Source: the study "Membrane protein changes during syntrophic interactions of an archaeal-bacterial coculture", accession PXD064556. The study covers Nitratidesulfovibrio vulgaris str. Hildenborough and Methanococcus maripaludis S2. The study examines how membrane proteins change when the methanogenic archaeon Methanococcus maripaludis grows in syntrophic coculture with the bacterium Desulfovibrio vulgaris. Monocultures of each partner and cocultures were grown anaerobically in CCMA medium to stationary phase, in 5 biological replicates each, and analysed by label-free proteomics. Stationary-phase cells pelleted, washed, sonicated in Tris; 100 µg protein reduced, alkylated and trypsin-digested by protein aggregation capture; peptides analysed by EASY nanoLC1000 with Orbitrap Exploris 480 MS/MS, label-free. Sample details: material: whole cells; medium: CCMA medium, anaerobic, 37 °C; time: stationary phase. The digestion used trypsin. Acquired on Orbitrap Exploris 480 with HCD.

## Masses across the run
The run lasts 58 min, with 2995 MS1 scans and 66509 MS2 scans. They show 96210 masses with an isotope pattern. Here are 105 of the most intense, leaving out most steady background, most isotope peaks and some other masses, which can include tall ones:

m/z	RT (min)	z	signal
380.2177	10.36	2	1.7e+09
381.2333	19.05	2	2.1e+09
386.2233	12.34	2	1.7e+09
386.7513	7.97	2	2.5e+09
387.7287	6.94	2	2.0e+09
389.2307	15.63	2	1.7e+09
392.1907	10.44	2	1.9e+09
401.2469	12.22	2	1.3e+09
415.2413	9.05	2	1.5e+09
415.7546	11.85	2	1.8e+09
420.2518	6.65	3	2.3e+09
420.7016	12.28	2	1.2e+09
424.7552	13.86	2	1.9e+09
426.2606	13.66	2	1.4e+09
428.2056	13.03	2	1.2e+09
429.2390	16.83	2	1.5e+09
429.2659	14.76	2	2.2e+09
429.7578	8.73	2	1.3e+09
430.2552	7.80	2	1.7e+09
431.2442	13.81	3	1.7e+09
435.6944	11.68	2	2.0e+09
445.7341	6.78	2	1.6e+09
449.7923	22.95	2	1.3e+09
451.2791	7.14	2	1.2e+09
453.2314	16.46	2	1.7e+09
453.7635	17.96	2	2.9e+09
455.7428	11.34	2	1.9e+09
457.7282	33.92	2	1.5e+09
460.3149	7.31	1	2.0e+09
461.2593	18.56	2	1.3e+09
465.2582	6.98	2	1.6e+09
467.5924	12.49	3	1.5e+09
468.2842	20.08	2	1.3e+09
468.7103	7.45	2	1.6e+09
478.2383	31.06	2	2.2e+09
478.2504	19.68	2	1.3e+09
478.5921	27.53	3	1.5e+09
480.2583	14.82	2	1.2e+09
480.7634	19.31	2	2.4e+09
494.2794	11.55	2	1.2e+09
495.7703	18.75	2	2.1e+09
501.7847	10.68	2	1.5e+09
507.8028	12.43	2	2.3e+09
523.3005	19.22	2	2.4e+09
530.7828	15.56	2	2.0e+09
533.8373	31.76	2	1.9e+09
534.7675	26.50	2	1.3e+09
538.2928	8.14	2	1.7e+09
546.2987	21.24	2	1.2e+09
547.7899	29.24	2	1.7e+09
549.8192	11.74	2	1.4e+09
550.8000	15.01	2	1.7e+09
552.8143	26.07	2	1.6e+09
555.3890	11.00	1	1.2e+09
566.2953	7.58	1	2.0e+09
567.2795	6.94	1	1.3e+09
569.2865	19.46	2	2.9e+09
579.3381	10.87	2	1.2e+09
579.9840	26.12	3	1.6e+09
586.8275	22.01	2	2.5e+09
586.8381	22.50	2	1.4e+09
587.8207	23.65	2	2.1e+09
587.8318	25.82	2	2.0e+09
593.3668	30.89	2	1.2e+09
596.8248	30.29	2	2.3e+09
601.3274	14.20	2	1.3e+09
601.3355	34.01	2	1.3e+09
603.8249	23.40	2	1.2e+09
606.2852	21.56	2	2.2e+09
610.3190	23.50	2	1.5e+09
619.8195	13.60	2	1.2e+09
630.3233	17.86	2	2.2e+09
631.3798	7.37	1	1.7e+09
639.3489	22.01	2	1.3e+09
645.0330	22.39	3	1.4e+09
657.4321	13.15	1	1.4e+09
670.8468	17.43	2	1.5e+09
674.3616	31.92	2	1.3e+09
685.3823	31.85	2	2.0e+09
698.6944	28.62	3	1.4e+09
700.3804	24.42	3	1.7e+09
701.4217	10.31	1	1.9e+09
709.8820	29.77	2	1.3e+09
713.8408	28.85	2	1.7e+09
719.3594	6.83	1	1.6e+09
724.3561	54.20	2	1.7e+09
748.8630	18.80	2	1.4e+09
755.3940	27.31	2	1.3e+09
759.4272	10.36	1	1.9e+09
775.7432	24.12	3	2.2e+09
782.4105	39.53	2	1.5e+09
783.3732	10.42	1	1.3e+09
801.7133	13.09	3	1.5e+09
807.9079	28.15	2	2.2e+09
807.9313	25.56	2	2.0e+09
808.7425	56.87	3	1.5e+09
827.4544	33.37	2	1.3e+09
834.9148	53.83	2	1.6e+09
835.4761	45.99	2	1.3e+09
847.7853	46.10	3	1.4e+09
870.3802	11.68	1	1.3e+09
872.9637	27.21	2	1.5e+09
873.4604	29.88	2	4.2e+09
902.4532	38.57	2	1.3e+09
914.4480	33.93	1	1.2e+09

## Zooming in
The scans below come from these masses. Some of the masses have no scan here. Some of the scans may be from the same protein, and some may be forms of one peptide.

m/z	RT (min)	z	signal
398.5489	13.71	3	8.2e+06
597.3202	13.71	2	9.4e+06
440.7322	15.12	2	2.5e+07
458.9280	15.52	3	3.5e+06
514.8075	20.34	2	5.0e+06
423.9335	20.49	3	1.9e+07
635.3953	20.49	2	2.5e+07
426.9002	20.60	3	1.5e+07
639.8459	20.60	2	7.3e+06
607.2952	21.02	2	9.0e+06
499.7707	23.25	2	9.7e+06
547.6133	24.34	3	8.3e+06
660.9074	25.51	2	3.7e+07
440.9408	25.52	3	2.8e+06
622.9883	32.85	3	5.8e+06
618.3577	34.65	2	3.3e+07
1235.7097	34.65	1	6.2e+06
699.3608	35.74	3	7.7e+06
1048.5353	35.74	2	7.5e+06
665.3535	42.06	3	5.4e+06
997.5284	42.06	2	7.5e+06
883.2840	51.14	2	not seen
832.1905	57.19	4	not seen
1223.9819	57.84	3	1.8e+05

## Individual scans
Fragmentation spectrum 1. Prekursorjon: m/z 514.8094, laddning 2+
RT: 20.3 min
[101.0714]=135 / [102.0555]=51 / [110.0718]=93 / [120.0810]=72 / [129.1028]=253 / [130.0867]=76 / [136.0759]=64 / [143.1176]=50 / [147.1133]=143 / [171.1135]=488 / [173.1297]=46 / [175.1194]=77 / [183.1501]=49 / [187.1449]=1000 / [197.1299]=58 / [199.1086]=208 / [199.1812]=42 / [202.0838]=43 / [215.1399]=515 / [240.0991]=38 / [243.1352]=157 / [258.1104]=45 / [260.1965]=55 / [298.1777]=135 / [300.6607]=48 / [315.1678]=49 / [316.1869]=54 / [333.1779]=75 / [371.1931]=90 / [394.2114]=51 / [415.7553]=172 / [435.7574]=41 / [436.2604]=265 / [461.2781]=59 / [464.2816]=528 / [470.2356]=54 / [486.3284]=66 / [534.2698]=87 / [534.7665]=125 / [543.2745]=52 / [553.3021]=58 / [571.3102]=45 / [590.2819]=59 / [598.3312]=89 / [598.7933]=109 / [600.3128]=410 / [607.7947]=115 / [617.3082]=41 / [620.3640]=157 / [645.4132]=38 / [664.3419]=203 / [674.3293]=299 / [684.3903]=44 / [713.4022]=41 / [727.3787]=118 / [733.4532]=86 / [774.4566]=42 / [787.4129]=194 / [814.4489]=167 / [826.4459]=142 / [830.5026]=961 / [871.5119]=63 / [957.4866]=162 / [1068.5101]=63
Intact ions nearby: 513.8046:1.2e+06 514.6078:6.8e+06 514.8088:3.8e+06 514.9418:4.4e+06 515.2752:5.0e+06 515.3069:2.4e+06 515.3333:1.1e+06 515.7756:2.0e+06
Peaks accounted for:
- 147.1133: y1
- 260.1965: y2
- 620.3640: y6
- 733.4532: y7
- 830.5026: y8
- 415.7553: y8++
- 464.2816: y9++
- 199.1086: b2
- 129.1028: y1-H2O
- 130.0867: y1-NH3
- 171.1135: a2
- 298.1777: PLS internal
- 571.3102: PLSSSV internal
Rank 1: TPPLSSSVLK [0.90]
Source protein: Branched-chain-amino-acid aminotransferase (ilvE, Q6M0Y6, Methanococcus maripaludis)
Further peaks fit a co-eluting peptide: TIIEQMVEHKGEK (3+), giving b2 215.1399, y3 333.1779, y5 598.3312, y6 727.3787, y7 826.4459, y8 957.4866

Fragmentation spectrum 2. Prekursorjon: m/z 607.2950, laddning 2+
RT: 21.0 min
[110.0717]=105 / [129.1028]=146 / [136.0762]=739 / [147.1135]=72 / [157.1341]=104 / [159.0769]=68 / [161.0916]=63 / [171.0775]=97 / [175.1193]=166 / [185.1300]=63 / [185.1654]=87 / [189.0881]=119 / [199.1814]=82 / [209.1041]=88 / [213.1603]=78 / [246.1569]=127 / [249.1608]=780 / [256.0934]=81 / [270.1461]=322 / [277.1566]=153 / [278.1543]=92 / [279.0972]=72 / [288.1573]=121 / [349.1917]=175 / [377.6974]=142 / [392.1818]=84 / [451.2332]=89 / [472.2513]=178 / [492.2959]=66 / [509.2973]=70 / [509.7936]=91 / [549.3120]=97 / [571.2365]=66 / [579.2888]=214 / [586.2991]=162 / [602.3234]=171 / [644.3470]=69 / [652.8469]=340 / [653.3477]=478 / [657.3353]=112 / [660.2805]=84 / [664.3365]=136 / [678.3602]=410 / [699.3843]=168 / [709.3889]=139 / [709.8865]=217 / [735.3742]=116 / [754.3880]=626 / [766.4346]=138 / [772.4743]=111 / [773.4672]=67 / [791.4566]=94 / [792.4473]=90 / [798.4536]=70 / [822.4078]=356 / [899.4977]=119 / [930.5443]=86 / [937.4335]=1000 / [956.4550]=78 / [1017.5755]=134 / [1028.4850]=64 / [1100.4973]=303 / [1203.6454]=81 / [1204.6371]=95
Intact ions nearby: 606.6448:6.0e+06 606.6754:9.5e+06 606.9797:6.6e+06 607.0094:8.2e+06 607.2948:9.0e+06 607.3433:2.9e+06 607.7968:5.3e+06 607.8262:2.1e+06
Peaks accounted for:
- 147.1135: y1
- 278.1543: y2
- 349.1917: y3
- 549.3120: y5
- 664.3365: y6
- 735.3742: y7
- 822.4078: y8
- 937.4335: y9
- 1100.4973: y10
- 277.1566: b2
- 392.1818: b3
- 129.1028: y1-H2O
- 249.1608: a2
- 136.0762: imm(Y)
Rank 1: LYDSADSIAMK [0.50]; LYDSADSLAMK [0.50]
Source protein: Branched-chain-amino-acid aminotransferase (ilvE, Q6M0Y6, Methanococcus maripaludis)
Further peaks fit a co-eluting peptide: AHLEQVLASDPANPEAR (3+), giving y1 175.1193, b2 209.1041, y2 246.1569, b4 451.2332, y4 472.2513, b5 579.2888, y5 586.2991, y6 657.3353, b6 678.3602, y7 754.3880

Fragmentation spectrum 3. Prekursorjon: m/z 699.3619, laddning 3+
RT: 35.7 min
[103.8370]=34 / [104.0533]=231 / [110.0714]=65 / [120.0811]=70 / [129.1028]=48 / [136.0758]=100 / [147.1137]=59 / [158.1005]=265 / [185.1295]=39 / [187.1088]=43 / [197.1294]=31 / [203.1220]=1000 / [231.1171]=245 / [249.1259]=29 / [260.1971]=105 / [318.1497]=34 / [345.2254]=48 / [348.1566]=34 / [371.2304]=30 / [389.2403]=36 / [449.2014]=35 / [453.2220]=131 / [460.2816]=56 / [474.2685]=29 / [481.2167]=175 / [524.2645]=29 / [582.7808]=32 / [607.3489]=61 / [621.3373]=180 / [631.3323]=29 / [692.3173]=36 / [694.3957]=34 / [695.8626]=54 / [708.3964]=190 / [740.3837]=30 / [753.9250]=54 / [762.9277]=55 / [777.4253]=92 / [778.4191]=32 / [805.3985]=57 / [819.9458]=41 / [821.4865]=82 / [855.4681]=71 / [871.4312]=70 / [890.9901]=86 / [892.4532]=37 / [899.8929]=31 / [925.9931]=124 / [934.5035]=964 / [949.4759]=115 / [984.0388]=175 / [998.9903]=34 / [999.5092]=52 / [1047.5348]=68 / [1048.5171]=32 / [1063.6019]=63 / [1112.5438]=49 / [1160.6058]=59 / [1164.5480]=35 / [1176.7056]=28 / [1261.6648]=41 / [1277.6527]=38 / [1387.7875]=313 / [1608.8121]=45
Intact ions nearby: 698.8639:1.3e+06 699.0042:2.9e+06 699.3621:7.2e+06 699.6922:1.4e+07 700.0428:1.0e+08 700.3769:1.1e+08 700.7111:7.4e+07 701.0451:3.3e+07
Peaks accounted for:
- 345.2254: y3
- 474.2685: y4
- 621.3373: y5
- 777.4253: y7
- 892.4532: y8
- 949.4759: y9
- 1112.5438: y10
- 998.9903: y18++
- 187.1088: b2
- 871.4312: b8
- 110.0714: imm(H)
- 120.0811: imm(F)
- 136.0758: imm(Y)
Rank 1: VSVYDHGLLYGDGVFEGIR [0.90]
Source protein: Branched-chain-amino-acid aminotransferase (ilvE, Q6M0Y6, Methanococcus maripaludis)
Further peaks fit a co-eluting peptide: MVSAANHPNIELITFAEIK (3+), giving y1 147.1137, b2 231.1171, y2 260.1971, b3 318.1497, y3 389.2403, y5 607.3489, y6 708.3964, y9 1063.6019, b11 1164.5480, y12 1387.7875

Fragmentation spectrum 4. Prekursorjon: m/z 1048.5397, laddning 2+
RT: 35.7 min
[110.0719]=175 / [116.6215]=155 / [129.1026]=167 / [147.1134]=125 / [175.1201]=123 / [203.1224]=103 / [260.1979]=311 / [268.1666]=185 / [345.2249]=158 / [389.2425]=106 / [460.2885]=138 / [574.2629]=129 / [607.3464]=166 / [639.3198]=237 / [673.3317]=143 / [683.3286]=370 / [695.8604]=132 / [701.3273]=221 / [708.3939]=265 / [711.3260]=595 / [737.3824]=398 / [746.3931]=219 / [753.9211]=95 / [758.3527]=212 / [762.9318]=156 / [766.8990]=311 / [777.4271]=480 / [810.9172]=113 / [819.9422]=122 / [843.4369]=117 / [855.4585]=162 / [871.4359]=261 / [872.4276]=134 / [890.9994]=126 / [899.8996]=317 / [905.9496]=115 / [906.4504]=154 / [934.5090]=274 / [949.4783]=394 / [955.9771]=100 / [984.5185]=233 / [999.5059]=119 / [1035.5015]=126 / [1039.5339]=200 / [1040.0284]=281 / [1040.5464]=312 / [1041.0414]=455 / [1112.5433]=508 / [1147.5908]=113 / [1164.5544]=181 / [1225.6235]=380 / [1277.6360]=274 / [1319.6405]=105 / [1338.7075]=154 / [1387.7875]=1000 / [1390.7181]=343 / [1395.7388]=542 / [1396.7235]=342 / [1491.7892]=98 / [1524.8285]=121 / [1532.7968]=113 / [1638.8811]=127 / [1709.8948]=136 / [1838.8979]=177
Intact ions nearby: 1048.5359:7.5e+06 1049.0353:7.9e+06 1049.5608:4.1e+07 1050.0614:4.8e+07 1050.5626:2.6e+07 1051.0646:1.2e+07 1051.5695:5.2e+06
The same neutral mass as scan 3, at another charge and at about the same time. Recurring here: that scan's b8, y3, y7, y9 and y10.
Peaks accounted for:
- 175.1201: y1
- 345.2249: y3
- 777.4271: y7
- 949.4783: y9
- 1112.5433: y10
- 1225.6235: y11
- 1338.7075: y12
- 1395.7388: y13
- 1532.7968: y14
- 766.8990: y14++
- 905.9496: y16++
- 701.3273: b6
- 758.3527: b7
- 871.4359: b8
- 984.5185: b9
- 1147.5908: b10
- 1319.6405: b12
- 268.1666: b3-H2O
- 683.3286: b6-H2O
- 673.3317: a6
- 843.4369: a8
- 1039.5339: precursor-H2O++
- 1040.0284: precursor-NH3++
- 110.0719: imm(H)
- 906.4504: y16++ 13C
Rank 1: VSVYDHGLLYGDGVFEGIR [0.90]
Source protein: Branched-chain-amino-acid aminotransferase (ilvE, Q6M0Y6, Methanococcus maripaludis)

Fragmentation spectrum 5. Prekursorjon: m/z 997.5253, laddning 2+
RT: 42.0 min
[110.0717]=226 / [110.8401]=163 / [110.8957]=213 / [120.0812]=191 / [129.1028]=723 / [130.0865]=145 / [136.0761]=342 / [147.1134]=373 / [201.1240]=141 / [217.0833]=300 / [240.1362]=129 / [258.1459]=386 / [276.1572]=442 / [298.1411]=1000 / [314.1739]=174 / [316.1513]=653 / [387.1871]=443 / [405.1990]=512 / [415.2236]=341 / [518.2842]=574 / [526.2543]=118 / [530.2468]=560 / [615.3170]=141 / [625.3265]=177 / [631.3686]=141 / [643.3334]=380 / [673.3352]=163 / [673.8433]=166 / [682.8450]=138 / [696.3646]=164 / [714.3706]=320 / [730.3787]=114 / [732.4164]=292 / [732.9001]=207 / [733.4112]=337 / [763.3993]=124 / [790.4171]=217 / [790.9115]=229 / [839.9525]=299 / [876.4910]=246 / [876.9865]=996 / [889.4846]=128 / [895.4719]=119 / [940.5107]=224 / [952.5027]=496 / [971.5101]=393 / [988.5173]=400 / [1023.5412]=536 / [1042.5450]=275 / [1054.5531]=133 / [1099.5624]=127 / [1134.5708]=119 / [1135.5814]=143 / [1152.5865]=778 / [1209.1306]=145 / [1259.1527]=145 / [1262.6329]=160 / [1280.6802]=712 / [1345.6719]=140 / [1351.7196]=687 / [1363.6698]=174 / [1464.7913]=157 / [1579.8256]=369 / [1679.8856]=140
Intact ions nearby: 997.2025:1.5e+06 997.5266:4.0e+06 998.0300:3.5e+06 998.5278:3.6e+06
Peaks accounted for:
- 147.1134: y1
- 276.1572: y2
- 405.1990: y3
- 518.2842: y4
- 631.3686: y5
- 732.4164: y6
- 895.4719: y7
- 952.5027: y8
- 1023.5412: y9
- 1152.5865: y10
- 1280.6802: y11
- 1351.7196: y12
- 1464.7913: y13
- 732.9001: y13++
- 1579.8256: y14
- 790.4171: y14++
- 839.9525: y15++
- 889.4846: y16++
- 217.0833: b2
- 316.1513: b3
- 415.2236: b4
- 530.2468: b5
- 643.3334: b6
- 714.3706: b7
- 971.5101: b9
- 1042.5450: b10
- 1099.5624: b11
- 1262.6329: b12
- 1363.6698: b13
- 129.1028: y1-H2O
- 130.0865: y1-NH3
- 258.1459: y2-H2O
- 387.1871: y3-H2O
- 1134.5708: y10-H2O
- 298.1411: b3-H2O
- 625.3265: b6-H2O
- 696.3646: b7-H2O
- 1345.6719: b13-H2O
- 673.3352: b13-H2O++
- 730.3787: b14-NH3++
- 988.5173: precursor-H2O++
- 201.1240: TV internal
- 314.1739: VVD internal
- 136.0761: imm(Y)
- 673.8433: b13-H2O++ 13C
- 790.9115: y14++ 13C
- 1135.5814: y10-H2O 13C
Rank 1: DTVVDLAKEAGYTIIEEK [0.99]
Source protein: Branched-chain-amino-acid aminotransferase (ilvE, Q6M0Y6, Methanococcus maripaludis)

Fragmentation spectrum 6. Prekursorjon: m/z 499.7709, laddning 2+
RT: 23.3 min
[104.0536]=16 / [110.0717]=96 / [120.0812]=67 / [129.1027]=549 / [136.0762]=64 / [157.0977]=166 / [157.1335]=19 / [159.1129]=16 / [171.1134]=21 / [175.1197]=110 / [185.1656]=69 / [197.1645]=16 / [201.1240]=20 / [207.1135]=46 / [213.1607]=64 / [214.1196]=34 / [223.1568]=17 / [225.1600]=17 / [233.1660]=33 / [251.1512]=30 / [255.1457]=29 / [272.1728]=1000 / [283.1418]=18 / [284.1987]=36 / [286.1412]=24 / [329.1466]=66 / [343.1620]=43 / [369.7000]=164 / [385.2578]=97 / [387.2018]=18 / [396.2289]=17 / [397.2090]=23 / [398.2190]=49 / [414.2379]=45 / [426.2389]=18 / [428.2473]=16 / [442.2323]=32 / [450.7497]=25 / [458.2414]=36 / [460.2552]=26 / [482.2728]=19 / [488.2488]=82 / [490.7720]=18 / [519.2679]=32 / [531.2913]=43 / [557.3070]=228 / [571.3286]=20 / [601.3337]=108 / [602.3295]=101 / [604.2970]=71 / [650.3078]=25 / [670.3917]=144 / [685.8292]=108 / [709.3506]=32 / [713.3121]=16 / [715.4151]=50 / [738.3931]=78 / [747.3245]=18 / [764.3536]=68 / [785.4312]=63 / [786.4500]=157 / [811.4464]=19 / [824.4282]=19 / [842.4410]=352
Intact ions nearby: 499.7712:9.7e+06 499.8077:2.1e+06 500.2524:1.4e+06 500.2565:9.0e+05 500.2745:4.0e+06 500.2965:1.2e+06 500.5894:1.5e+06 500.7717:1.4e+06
Peaks accounted for:
- 175.1197: y1
- 272.1728: y2
- 387.2018: y3
- 557.3070: y5
- 670.3917: y6
- 842.4410: y8
- 157.0977: b2
- 214.1196: b3
- 329.1466: b4
- 442.2323: b5
- 255.1457: y2-NH3
- 482.2728: y4-H2O
- 709.3506: b8-H2O
- 129.1027: a2
- 414.2379: a5
- 171.1134: LG internal
- 286.1412: GDL internal
- 343.1620: GDLG internal
Rank 1: GVGDLGLDPR [0.99]
Source protein: Branched-chain-amino-acid aminotransferase (ilvE, Q6M0Y6, Methanococcus maripaludis)
Further peaks fit a co-eluting peptide: VLALAAGVER (2+), giving b2 213.1607, b3 284.1987, y4 460.2552, y5 531.2913, y6 602.3295, y7 715.4151, y8 786.4500

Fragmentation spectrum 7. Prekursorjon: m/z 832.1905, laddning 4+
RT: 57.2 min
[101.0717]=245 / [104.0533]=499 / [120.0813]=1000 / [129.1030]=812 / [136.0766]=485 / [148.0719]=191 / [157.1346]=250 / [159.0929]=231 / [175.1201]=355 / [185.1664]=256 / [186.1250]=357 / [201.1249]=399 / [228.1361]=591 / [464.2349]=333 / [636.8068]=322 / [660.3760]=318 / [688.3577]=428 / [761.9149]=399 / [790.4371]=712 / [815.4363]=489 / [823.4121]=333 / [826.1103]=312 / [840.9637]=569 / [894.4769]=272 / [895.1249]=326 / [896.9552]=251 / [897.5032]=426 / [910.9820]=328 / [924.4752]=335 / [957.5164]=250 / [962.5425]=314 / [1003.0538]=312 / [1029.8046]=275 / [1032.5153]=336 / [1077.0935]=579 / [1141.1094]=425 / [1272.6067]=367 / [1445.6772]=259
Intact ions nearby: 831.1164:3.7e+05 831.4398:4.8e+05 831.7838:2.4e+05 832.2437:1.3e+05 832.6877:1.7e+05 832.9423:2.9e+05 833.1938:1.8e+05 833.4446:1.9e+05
Peaks accounted for:
- 175.1201: y1
- 688.3577: y6
- 924.4752: y8
- 761.9149: y14++
- 790.4371: y15++
- 840.9637: y16++
- 897.5032: y17++
- 1272.6067: b11
- 636.8068: b11++
- 823.4121: b14++
- 1141.1094: y21-NH3++
- 104.0533: imm(M)
- 120.0813: imm(F)
Rank 1: MTLHDLFVADEIFITGTAAELIHVVEIDGR [0.45]; MTLHDLFVADEIFITGTAAELIHVVELDGR [0.45]
Source protein: Branched-chain-amino-acid aminotransferase (ilvE, Q6M0Y6, Methanococcus maripaludis)

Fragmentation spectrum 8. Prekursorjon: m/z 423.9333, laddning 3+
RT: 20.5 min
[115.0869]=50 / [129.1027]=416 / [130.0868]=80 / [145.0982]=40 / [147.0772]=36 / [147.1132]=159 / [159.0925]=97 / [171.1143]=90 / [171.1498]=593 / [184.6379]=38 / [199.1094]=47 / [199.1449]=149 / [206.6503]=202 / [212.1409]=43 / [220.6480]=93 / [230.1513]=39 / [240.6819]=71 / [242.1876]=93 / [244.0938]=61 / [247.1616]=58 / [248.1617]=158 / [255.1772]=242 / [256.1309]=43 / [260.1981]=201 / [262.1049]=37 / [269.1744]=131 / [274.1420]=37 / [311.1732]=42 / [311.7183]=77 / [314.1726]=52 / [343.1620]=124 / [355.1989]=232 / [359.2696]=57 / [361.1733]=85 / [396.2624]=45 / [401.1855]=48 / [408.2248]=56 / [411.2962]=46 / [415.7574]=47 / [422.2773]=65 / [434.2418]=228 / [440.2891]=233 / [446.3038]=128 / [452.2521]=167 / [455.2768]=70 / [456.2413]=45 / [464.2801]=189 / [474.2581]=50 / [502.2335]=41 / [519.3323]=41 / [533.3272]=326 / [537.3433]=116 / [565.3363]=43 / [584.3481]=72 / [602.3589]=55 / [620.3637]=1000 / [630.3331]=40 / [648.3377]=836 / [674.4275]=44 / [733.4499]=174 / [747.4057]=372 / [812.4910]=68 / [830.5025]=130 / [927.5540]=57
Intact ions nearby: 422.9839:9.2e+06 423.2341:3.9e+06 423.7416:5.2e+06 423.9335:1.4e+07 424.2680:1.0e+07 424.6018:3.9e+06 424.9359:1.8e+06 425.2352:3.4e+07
Against scan 1, the neutral mass is about 241.17 Da heavier. Shared peaks include scan 1's y1, y2, y6, y7, y8, y8++ and y9++. Moved by the same mass: scan 1's b2 to 440.2891 (b4 here).
Peaks accounted for:
- 147.1132: y1
- 260.1981: y2
- 359.2696: y3
- 446.3038: y4
- 533.3272: y5
- 620.3637: y6
- 733.4499: y7
- 830.5025: y8
- 415.7574: y8++
- 927.5540: y9
- 464.2801: y9++
- 242.1876: b2
- 440.2891: b4
- 220.6480: b4++
- 537.3433: b5
- 269.1744: b5++
- 129.1027: y1-H2O
- 130.0868: y1-NH3
- 602.3589: y6-H2O
- 812.4910: y8-H2O
- 455.2768: y9-H2O++
- 422.2773: b4-H2O
- 519.3323: b5-H2O
- 244.0938: SSS-H2O internal
- 256.1309: SSV-H2O internal
- 262.1049: SSS internal
- 274.1420: SSV internal
- 361.1733: SSSV internal
Rank 1: IKTPPLSSSVLK [0.99]
Source protein: Branched-chain-amino-acid aminotransferase (ilvE, Q6M0Y6, Methanococcus maripaludis)
Further peaks fit a co-eluting peptide: VVDVWTK (2+), giving b2 199.1449, y2 248.1617, b3 314.1726, y3 434.2418, y5 648.3377, y6 747.4057

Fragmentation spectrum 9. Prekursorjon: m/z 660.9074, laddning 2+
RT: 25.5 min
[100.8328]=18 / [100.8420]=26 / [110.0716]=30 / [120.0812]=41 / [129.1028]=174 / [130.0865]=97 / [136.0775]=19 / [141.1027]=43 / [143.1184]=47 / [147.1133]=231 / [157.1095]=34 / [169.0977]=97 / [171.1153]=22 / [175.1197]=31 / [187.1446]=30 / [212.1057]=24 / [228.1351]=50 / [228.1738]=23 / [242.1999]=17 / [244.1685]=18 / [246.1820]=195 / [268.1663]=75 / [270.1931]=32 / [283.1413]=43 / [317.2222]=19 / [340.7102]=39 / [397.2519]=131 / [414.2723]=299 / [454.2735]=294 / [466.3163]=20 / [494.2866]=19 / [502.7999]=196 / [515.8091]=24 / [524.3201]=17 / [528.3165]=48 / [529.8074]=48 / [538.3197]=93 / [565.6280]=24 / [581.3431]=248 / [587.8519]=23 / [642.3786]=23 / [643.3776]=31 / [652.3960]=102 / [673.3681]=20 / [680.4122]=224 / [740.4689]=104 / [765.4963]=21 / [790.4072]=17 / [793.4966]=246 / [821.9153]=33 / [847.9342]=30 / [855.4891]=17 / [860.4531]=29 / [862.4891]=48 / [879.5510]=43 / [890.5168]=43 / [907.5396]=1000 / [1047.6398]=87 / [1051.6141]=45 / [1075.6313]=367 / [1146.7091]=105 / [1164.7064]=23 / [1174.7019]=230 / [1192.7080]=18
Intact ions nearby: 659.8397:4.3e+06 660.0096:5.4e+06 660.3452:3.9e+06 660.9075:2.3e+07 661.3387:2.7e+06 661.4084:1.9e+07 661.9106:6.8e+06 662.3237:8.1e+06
Peaks accounted for:
- 147.1133: y1
- 246.1820: y2
- 317.2222: y3
- 414.2723: y4
- 528.3165: y5
- 740.4689: y7
- 855.4891: y8
- 1051.6141: y10
- 1164.7064: y11
- 270.1931: b2
- 466.3163: b4
- 581.3431: b5
- 680.4122: b6
- 340.7102: b6++
- 793.4966: b7
- 397.2519: b7++
- 907.5396: b8
- 454.2735: b8++
- 502.7999: b9++
- 1075.6313: b10
- 538.3197: b10++
- 1174.7019: b11
- 587.8519: b11++
- 129.1028: y1-H2O
- 130.0865: y1-NH3
- 228.1738: y2-H2O
- 890.5168: b8-NH3
- 494.2866: b9-NH3++
- 529.8074: b10-NH3++
- 242.1999: a2
- 765.4963: a7
- 879.5510: a8
- 1047.6398: a10
- 1146.7091: a11
- 652.3960: precursor-NH3++
- 141.1027: PA-CO internal
- 143.1184: AV-CO internal
- 169.0977: PA internal
- 171.1153: AV internal
- 212.1057: NP internal
- 228.1351: LN internal
- 268.1663: PAV internal
- 283.1413: NPA internal
Rank 1: RLPVDVLNPAVK [0.99]
Source protein: Branched-chain-amino-acid aminotransferase (ilvE, Q6M0Y6, Methanococcus maripaludis)

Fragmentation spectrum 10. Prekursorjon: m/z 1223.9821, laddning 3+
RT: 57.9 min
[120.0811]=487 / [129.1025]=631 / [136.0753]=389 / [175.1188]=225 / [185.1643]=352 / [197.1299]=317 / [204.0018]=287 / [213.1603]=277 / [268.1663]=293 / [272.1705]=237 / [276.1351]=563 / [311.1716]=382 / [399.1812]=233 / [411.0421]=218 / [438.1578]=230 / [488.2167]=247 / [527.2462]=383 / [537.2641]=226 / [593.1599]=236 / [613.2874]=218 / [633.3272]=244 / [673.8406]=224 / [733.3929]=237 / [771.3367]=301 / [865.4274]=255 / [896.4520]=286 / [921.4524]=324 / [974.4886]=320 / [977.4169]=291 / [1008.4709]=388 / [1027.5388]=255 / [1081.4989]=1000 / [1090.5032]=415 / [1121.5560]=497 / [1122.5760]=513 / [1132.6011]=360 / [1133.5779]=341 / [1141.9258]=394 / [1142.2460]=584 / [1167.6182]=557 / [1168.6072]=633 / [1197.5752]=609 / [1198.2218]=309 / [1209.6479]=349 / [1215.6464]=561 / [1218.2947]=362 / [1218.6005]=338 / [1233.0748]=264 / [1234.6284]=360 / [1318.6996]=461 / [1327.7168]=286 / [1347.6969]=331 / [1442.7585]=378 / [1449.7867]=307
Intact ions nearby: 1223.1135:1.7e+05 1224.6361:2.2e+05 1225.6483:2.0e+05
Peaks accounted for: nothing assigned
Rank 1: unknown

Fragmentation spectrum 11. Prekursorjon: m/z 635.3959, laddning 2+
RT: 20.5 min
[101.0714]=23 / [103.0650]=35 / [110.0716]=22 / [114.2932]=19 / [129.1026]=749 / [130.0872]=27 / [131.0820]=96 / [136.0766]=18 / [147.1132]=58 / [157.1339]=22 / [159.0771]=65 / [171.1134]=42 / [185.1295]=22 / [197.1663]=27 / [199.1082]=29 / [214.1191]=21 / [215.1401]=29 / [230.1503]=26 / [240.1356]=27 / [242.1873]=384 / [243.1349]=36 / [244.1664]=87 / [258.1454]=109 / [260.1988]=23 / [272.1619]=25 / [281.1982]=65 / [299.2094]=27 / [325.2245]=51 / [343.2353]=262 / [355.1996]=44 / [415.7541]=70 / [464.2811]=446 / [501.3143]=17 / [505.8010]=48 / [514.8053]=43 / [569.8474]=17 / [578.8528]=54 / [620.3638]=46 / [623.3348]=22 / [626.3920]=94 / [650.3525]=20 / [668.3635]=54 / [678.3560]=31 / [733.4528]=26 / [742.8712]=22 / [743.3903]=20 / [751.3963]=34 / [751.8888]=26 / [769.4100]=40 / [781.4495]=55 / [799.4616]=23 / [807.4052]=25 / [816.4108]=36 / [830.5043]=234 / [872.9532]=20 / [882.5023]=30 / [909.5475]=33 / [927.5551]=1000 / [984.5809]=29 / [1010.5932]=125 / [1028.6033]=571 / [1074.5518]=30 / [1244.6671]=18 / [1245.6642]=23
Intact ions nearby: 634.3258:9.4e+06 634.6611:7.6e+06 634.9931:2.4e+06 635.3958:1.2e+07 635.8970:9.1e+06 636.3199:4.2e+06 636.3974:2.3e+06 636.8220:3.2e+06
Same neutral mass as scan 8, in a different charge state and at about the same time. Shared peaks include scan 8's y1, y2, y6, y7, y8, y8++, y9 and y9++.
Peaks accounted for:
- 147.1132: y1
- 260.1988: y2
- 620.3638: y6
- 733.4528: y7
- 830.5043: y8
- 415.7541: y8++
- 927.5551: y9
- 464.2811: y9++
- 1028.6033: y10
- 514.8053: y10++
- 578.8528: y11++
- 242.1873: b2
- 343.2353: b3
- 1010.5932: b10
- 505.8010: b10++
- 129.1026: y1-H2O
- 130.0872: y1-NH3
- 909.5475: y9-H2O
- 569.8474: y11-H2O++
- 325.2245: b3-H2O
- 626.3920: precursor-H2O++
- 171.1134: TP-CO internal
- 199.1082: TP internal
- 230.1503: KT internal
Rank 1: IKTPPLSSSVLK [0.99]
Source protein: Branched-chain-amino-acid aminotransferase (ilvE, Q6M0Y6, Methanococcus maripaludis)

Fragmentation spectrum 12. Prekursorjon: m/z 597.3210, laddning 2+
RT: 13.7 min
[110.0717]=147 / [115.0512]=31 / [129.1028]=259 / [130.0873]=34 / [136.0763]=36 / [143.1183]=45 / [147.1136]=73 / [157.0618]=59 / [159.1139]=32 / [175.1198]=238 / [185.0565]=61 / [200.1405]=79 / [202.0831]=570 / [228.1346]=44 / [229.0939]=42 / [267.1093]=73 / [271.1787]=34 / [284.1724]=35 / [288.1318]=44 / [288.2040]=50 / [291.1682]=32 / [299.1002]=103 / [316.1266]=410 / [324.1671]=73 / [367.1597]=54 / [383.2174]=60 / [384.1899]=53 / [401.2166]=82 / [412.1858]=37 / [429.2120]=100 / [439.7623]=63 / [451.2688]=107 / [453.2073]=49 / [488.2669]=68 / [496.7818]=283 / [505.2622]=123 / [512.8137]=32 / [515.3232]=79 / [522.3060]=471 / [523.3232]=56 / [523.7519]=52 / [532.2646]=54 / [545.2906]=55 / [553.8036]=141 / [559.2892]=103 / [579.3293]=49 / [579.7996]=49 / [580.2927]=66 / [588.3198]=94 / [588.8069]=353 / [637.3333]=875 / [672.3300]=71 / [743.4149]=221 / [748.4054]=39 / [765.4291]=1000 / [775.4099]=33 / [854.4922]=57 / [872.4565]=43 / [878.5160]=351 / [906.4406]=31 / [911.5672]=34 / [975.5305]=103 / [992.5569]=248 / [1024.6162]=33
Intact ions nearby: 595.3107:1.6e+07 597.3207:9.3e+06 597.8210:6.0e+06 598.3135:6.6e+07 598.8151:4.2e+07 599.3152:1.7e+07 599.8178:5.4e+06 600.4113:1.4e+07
Peaks accounted for:
- 175.1198: y1
- 288.2040: y2
- 451.2688: y3
- 522.3060: y4
- 637.3333: y5
- 765.4291: y6
- 383.2174: y6++
- 878.5160: y7
- 439.7623: y7++
- 992.5569: y8
- 496.7818: y8++
- 553.8036: y9++
- 202.0831: b2
- 316.1266: b3
- 429.2120: b4
- 672.3300: b6
- 906.4406: b8
- 271.1787: y2-NH3
- 748.4054: y6-NH3
- 975.5305: y8-NH3
- 488.2669: y8-NH3++
- 545.2906: y9-NH3++
- 185.0565: b2-NH3
- 299.1002: b3-NH3
- 412.1858: b4-NH3
- 288.1318: a3
- 401.2166: a4
- 588.3198: precursor-H2O++
- 588.8069: precursor-NH3++
- 200.1405: NL-CO internal
- 228.1346: NL internal
- 229.0939: NN internal
- 136.0763: imm(Y)
Rank 1: SNNLKDAYIR [0.99]
Source protein: Branched-chain-amino-acid aminotransferase (ilvE, Q6M0Y6, Methanococcus maripaludis)
Further peaks fit a co-eluting peptide: SVHEPMPTGIK (2+), giving y1 147.1136, b3 324.1671, y5 515.3232, y7 743.4149, y8 872.4565

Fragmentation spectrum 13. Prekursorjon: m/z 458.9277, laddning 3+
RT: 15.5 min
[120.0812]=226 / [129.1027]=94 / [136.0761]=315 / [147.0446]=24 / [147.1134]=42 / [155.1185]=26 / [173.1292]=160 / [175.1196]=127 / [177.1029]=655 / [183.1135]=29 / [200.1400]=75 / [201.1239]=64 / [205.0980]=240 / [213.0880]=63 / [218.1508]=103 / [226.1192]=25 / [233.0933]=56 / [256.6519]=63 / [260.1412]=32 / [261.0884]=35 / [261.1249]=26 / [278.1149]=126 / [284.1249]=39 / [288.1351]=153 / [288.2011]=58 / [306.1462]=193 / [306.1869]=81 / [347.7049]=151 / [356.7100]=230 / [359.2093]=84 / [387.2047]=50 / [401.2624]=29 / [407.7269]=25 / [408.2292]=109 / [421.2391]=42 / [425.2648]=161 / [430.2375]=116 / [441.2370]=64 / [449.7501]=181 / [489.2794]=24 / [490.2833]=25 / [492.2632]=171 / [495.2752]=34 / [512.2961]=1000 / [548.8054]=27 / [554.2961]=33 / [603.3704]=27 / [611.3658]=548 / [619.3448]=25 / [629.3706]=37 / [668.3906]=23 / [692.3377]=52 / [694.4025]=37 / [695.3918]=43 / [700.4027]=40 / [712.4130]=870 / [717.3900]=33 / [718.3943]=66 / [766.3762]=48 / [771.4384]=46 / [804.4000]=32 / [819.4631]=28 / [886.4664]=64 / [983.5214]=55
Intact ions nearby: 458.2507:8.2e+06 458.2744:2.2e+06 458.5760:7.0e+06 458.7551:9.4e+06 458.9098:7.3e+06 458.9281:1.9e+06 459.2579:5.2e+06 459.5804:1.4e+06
Peaks accounted for:
- 147.1134: y1
- 619.3448: y6
- 819.4631: y8
- 129.1027: y1-H2O
Rank 1: AGADKISINTSAVK [0.55]
Source protein: Imidazole glycerol phosphate synthase subunit HisF (hisF, P62454, Methanococcus maripaludis), if the peptide is right
Further peaks fit a co-eluting peptide: YNLPDAAAKPDAK (3+), giving y2 218.1508, b2 278.1149, y7 700.4027, y8 771.4384, y9 886.4664, y10 983.5214

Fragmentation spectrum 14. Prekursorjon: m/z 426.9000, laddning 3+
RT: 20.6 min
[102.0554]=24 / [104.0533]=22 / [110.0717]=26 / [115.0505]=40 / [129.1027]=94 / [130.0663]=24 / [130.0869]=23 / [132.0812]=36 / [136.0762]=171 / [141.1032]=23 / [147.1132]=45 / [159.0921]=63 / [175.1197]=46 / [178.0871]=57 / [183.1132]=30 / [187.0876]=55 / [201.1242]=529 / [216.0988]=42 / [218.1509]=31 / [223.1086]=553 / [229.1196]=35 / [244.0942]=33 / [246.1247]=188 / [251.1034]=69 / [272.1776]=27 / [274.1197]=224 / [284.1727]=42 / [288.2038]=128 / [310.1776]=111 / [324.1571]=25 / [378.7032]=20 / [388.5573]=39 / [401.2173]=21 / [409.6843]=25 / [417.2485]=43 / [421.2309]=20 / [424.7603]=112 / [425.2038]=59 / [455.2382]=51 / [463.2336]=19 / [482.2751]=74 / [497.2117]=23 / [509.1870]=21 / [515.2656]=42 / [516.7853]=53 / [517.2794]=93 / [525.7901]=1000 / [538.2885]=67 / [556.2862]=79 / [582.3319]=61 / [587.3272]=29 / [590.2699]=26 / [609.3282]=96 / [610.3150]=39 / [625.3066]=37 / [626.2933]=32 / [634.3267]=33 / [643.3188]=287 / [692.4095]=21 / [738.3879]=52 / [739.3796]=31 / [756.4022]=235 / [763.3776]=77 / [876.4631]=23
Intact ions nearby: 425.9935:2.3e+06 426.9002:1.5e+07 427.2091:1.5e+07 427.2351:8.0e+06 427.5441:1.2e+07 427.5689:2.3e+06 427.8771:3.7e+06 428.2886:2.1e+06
Peaks accounted for:
- 175.1197: y1
- 288.2038: y2
- 417.2485: y3
- 692.4095: y5
- 424.7603: y6++
- 482.2751: y7++
- 525.7901: y8++
- 582.3319: y9++
- 388.5573: y9+++
- 229.1196: b2
- 516.7853: y8-H2O++
- 517.2794: y8-NH3++
- 201.1242: a2
- 102.0554: imm(E)
Rank 1: DLSDRFKEIR [0.99]
Source protein: Branched-chain-amino-acid aminotransferase (ilvE, Q6M0Y6, Methanococcus maripaludis)
Further peaks fit a co-eluting peptide: SYSWLSTGNHK (3+), giving y1 147.1132, b2 251.1034, y2 284.1727, y4 455.2382, y5 556.2862, y6 643.3188, y7 756.4022

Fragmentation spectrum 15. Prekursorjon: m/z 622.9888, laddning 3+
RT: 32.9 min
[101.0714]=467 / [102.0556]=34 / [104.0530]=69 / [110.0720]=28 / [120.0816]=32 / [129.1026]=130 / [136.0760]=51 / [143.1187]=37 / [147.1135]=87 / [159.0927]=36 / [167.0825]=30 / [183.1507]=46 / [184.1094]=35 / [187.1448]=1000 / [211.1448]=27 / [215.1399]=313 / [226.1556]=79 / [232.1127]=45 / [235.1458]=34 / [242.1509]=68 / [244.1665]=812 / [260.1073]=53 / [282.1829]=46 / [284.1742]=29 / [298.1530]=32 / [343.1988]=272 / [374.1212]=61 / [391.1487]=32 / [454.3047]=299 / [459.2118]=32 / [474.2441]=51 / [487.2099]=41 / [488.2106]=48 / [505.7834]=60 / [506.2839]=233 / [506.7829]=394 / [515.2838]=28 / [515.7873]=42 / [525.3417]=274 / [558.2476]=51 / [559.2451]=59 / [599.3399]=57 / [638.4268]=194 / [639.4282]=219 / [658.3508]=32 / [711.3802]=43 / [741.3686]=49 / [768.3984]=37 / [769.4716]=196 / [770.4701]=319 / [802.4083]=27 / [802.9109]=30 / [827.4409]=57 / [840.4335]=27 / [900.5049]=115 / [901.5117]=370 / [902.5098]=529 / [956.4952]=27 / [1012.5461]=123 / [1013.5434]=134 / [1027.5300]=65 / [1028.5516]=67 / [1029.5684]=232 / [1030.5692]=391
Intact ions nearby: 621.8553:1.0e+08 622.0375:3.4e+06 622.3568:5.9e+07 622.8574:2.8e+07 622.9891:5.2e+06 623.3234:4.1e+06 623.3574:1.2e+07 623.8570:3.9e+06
Peaks accounted for:
- 147.1135: y1
- 284.1742: y2
- 599.3399: y5
- 827.4409: y7
- 956.4952: y8
- 1027.5300: y9
- 741.3686: b6
- 840.4335: b7
- 129.1026: y1-H2O
- 298.1530: b2-NH3
- 102.0556: imm(E)
- 104.0530: imm(M)
- 110.0720: imm(H)
- 159.0927: imm(W)
Rank 1: WKEPEAVAEDILAMHK [0.90]
Source protein: S-adenosyl-L-methionine-dependent tRNA 4-demethylwyosine synthase (taw1, Q6LXB2, Methanococcus maripaludis)
Further peaks fit a co-eluting peptide: TLQMMLAPIPK (2+), giving b2 215.1399, y2 244.1665, b3 343.1988, y4 454.3047, b4 474.2441, y5 525.3417, y6 638.4268, y7 769.4716

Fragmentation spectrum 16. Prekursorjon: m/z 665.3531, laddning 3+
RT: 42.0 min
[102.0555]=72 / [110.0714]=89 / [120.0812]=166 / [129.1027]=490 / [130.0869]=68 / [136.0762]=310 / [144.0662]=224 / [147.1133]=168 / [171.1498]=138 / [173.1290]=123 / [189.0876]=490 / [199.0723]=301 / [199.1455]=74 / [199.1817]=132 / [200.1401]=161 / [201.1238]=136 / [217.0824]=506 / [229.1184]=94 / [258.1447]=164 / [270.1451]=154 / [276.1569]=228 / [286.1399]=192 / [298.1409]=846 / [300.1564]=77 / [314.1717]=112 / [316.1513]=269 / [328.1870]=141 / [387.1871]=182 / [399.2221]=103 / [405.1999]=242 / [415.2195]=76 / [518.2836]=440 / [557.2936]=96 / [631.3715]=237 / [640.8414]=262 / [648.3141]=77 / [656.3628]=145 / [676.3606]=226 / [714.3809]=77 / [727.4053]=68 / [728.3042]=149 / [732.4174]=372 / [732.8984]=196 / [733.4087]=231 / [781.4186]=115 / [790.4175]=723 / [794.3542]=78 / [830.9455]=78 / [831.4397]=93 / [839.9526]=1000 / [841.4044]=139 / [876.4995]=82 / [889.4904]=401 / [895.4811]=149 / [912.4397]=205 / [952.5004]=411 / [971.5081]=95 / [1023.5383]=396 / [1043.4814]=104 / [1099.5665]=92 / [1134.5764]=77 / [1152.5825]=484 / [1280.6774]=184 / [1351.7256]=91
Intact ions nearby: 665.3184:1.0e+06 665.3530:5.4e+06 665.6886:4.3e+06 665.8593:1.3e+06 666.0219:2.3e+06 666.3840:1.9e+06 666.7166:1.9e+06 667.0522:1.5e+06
The same neutral mass as scan 5, at another charge and at about the same time. Recurring here: that scan's y9, y10, y11, y12, y13++, y14++, y15++ and y16++.
Peaks accounted for:
- 147.1133: y1
- 276.1569: y2
- 405.1999: y3
- 518.2836: y4
- 631.3715: y5
- 732.4174: y6
- 895.4811: y7
- 952.5004: y8
- 1023.5383: y9
- 1152.5825: y10
- 1280.6774: y11
- 640.8414: y11++
- 1351.7256: y12
- 676.3606: y12++
- 732.8984: y13++
- 790.4175: y14++
- 839.9526: y15++
- 889.4904: y16++
- 217.0824: b2
- 316.1513: b3
- 415.2195: b4
- 971.5081: b9
- 1099.5665: b11
- 129.1027: y1-H2O
- 130.0869: y1-NH3
- 258.1447: y2-H2O
- 387.1871: y3-H2O
- 1134.5764: y10-H2O
- 781.4186: y14-H2O++
- 830.9455: y15-H2O++
- 831.4397: y15-NH3++
- 199.0723: b2-H2O
- 298.1409: b3-H2O
- 189.0876: a2
- 171.1498: VV-CO internal
- 173.1290: TV-CO internal
- 199.1455: VV internal
- 200.1401: AK internal
- 201.1238: TV internal
- 229.1184: DL internal
- 300.1564: DLA internal
- 314.1717: VVD internal
- 328.1870: VDL internal
- 399.2221: VDLA internal
- 102.0555: imm(E)
- 136.0762: imm(Y)
Rank 1: DTVVDLAKEAGYTIIEEK [0.99]
Source protein: Branched-chain-amino-acid aminotransferase (ilvE, Q6M0Y6, Methanococcus maripaludis)

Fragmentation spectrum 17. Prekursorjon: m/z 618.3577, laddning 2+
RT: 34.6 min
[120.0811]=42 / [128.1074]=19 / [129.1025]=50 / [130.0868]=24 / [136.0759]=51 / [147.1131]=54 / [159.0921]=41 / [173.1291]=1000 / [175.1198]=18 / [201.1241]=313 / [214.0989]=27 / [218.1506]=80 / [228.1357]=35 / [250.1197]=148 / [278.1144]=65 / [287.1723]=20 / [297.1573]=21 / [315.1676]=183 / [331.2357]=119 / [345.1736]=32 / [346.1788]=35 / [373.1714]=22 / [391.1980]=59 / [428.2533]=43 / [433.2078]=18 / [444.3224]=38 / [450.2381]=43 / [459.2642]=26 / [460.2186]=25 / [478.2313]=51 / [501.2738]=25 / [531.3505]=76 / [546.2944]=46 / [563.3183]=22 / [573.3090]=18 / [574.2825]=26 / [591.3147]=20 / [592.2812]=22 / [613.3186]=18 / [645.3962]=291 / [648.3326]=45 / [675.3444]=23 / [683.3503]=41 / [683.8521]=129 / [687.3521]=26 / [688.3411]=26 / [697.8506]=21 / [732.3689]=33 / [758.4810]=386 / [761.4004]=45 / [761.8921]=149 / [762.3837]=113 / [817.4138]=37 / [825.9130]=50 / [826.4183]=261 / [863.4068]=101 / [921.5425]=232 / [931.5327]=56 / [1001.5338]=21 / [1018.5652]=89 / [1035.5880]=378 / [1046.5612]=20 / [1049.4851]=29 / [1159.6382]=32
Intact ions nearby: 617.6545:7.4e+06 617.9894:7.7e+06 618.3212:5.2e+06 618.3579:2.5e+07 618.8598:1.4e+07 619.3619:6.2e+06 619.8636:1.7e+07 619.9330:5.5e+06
Peaks accounted for:
- 147.1131: y1
- 218.1506: y2
- 331.2357: y3
- 444.3224: y4
- 531.3505: y5
- 645.3962: y6
- 758.4810: y7
- 921.5425: y8
- 1035.5880: y9
- 201.1241: b2
- 315.1676: b3
- 478.2313: b4
- 591.3147: b5
- 1018.5652: b9
- 129.1025: y1-H2O
- 130.0868: y1-NH3
- 297.1573: b3-H2O
- 460.2186: b4-H2O
- 573.3090: b5-H2O
- 687.3521: b6-H2O
- 1001.5338: b9-NH3
- 173.1291: a2
- 287.1723: a3
- 450.2381: a4
- 563.3183: a5
- 228.1357: LN internal
- 250.1197: NY-CO internal
- 278.1144: NY internal
- 391.1980: LNY internal
- 428.2533: LNSI internal
- 136.0759: imm(Y)
Rank 1: SLNYLNSILAK [0.99]
Source protein: Branched-chain-amino-acid aminotransferase (ilvE, Q6M0Y6, Methanococcus maripaludis)

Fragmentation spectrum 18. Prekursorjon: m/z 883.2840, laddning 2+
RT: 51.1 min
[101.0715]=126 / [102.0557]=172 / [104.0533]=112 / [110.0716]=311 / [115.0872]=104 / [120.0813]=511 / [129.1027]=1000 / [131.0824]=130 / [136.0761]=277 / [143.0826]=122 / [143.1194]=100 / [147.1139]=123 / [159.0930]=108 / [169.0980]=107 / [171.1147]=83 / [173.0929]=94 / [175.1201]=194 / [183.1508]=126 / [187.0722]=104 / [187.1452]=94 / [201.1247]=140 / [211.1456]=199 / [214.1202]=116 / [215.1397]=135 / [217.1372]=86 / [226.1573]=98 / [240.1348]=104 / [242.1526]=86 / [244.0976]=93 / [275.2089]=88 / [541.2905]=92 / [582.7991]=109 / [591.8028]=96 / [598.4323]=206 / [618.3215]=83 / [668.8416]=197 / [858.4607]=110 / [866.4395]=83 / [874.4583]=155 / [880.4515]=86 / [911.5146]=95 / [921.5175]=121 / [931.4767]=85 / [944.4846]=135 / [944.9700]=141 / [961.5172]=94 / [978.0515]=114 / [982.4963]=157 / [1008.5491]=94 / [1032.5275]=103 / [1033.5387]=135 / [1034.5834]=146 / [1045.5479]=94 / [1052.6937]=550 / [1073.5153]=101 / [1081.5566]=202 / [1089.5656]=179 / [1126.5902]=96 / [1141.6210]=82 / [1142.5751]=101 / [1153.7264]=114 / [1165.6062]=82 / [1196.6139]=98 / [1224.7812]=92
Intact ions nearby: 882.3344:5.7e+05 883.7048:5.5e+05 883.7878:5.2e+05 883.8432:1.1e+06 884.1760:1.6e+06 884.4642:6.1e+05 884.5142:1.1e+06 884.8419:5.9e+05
Peaks accounted for: nothing assigned
Rank 1: no reliable match

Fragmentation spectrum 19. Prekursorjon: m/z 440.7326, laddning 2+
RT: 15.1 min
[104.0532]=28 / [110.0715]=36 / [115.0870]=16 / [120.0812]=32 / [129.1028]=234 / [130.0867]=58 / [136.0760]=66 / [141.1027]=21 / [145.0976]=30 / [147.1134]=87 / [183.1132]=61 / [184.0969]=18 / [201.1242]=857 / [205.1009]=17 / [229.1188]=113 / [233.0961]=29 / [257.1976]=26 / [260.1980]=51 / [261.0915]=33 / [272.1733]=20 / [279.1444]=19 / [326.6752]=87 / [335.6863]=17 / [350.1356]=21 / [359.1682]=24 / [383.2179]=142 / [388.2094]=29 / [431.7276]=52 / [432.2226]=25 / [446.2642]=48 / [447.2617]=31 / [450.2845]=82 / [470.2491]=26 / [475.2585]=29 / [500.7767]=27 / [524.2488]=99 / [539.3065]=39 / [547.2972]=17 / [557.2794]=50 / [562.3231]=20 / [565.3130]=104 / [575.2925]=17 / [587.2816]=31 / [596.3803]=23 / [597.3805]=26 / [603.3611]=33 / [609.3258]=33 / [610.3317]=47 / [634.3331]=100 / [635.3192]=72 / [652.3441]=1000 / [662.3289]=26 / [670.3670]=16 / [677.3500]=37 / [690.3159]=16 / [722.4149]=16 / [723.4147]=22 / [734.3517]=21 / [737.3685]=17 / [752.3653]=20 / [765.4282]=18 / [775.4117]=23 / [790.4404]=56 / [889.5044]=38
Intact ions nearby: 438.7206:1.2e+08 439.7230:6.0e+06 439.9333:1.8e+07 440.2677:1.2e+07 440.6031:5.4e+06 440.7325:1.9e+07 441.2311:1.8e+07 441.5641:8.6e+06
Against scan 14, the neutral mass is about 398.23 Da lighter. The peaks in common include that scan's b2. Shifted by that mass, divided by the ion's charge: that scan's y8++ to 326.6752 (y5++ here), y9++ to 383.2179 (y6++ here).
Peaks accounted for:
- 147.1134: y1
- 450.2845: y3
- 565.3130: y4
- 652.3441: y5
- 326.6752: y5++
- 765.4282: y6
- 383.2179: y6++
- 229.1188: b2
- 587.2816: b5
- 734.3517: b6
- 129.1028: y1-H2O
- 130.0867: y1-NH3
- 547.2972: y4-H2O
- 634.3331: y5-H2O
- 635.3192: y5-NH3
- 359.1682: b6-NH3++
- 201.1242: a2
- 431.7276: precursor-H2O++
- 432.2226: precursor-NH3++
- 120.0812: imm(F)
Rank 1: DLSDRFK [0.99]
Source protein: Branched-chain-amino-acid aminotransferase (ilvE, Q6M0Y6, Methanococcus maripaludis)
Further peaks fit a co-eluting peptide: IKKPELYGEIK (3+), giving y2 260.1980, y4 446.2642, b5 596.3803, y5 609.3258, y6 722.4149

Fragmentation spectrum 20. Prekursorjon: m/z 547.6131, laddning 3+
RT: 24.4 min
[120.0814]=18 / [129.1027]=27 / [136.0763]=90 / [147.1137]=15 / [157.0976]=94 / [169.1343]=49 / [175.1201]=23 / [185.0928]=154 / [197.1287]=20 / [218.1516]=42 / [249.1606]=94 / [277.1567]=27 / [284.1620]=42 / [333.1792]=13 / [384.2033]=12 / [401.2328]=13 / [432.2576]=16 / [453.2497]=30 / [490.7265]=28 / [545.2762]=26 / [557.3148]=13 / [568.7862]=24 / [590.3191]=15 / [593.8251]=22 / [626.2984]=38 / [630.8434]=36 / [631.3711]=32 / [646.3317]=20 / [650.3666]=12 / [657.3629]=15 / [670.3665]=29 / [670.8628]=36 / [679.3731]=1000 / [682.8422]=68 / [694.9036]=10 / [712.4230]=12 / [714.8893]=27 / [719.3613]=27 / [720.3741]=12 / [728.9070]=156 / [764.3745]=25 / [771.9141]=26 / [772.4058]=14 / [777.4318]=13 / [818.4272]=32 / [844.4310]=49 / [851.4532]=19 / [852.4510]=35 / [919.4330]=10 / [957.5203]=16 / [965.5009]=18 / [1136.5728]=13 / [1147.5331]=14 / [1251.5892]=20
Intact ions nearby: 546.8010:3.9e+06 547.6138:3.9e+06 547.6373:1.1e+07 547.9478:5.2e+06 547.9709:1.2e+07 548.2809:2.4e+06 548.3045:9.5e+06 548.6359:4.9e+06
Peaks accounted for:
- 147.1137: y1
- 218.1516: y2
- 333.1792: y3
- 590.3191: y5
- 719.3613: y6
- 818.4272: y7
- 965.5009: y8
- 1136.5728: y10
- 568.7862: y10++
- 1251.5892: y11
- 626.2984: y11++
- 682.8422: y12++
- 764.3745: y13++
- 277.1567: b2
- 129.1027: y1-H2O
- 249.1606: a2
- 120.0814: imm(F)
- 136.0763: imm(Y)
Rank 1: IYLDGNFVEKEDAK [0.99]
Source protein: Branched-chain-amino-acid aminotransferase (ilvE, Q6M0Y6, Methanococcus maripaludis)

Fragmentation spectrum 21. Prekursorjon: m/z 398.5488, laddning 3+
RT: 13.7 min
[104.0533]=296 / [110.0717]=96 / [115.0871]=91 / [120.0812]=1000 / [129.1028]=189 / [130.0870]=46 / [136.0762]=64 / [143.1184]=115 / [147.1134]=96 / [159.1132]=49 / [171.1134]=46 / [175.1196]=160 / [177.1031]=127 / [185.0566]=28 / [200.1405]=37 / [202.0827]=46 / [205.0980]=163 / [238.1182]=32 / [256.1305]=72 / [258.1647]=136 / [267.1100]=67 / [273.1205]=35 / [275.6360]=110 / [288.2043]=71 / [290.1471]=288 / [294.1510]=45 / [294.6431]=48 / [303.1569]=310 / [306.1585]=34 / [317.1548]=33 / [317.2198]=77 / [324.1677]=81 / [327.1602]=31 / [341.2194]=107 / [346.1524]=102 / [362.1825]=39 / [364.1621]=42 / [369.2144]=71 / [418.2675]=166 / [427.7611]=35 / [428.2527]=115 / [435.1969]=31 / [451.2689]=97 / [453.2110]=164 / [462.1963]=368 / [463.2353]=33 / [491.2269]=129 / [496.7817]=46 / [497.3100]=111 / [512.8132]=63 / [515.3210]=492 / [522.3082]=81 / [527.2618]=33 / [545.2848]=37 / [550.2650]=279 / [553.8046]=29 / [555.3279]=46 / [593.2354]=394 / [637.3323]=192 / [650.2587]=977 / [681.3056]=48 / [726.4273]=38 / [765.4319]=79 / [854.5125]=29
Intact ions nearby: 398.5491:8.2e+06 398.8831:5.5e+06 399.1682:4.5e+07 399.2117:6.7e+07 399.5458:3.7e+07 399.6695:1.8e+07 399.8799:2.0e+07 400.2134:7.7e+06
The same neutral mass as scan 12, in a different charge state and at about the same time. Recurring here: scan 12's y1, y2, y3, y4, y5, y6, y8++ and y9++.
Peaks accounted for:
- 175.1196: y1
- 288.2043: y2
- 451.2689: y3
- 522.3082: y4
- 637.3323: y5
- 765.4319: y6
- 496.7817: y8++
- 553.8046: y9++
- 202.0827: b2
- 545.2848: y9-NH3++
- 185.0566: b2-NH3
- 136.0762: imm(Y)
Rank 1: SNNLKDAYIR [0.90]
Source protein: Branched-chain-amino-acid aminotransferase (ilvE, Q6M0Y6, Methanococcus maripaludis)
Further peaks fit a co-eluting peptide: SVHEPMPTGIK (3+), giving y1 147.1134, y3 317.2198, b3 324.1677, y4 418.2675, b4 453.2110, y5 515.3210, b5 550.2650, b6 681.3056

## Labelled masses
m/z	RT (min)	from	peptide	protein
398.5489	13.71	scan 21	SNNLKDAYIR	ilvE
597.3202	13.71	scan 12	SNNLKDAYIR	ilvE
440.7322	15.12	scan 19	DLSDRFK	ilvE
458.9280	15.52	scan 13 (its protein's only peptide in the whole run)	AGADKISINTSAVK (uncertain)	hisF, if the peptide is right (rests on one peptide)
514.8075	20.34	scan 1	TPPLSSSVLK	ilvE
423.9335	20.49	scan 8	IKTPPLSSSVLK	ilvE
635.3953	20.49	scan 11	IKTPPLSSSVLK	ilvE
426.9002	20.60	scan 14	DLSDRFKEIR	ilvE
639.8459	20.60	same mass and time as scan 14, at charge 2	DLSDRFKEIR	ilvE
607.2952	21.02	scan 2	LYDSADSIAMK (I or L uncertain)	ilvE
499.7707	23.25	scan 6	GVGDLGLDPR	ilvE
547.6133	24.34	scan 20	IYLDGNFVEKEDAK	ilvE
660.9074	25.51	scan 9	RLPVDVLNPAVK	ilvE
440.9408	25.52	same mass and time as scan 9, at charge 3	RLPVDVLNPAVK	ilvE
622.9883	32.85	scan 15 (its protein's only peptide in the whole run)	WKEPEAVAEDILAMHK	taw1 (rests on one peptide)
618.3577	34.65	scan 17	SLNYLNSILAK	ilvE
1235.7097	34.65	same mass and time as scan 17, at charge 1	SLNYLNSILAK	ilvE
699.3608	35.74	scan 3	VSVYDHGLLYGDGVFEGIR	ilvE
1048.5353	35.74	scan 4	VSVYDHGLLYGDGVFEGIR	ilvE
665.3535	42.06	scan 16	DTVVDLAKEAGYTIIEEK	ilvE
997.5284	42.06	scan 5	DTVVDLAKEAGYTIIEEK	ilvE
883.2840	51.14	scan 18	not assigned	-
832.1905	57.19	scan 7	MTLHDLFVADEIFITGTAAELIHVVEIDGR (I or L uncertain)	ilvE
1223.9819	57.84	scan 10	not assigned	-

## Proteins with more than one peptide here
- Scans 1, 2, 3, 4, 5, 6, 7, 8, 9, 11, 12, 14, 16, 17, 19, 20 and 21: 13 peptides of Branched-chain-amino-acid aminotransferase (ilvE, Q6M0Y6, Methanococcus maripaludis). These scans cover residues 3-35, 51-61, 79-88, 94-103, 135-157, 193-204, 209-256 and 269-278 of its 287 residues.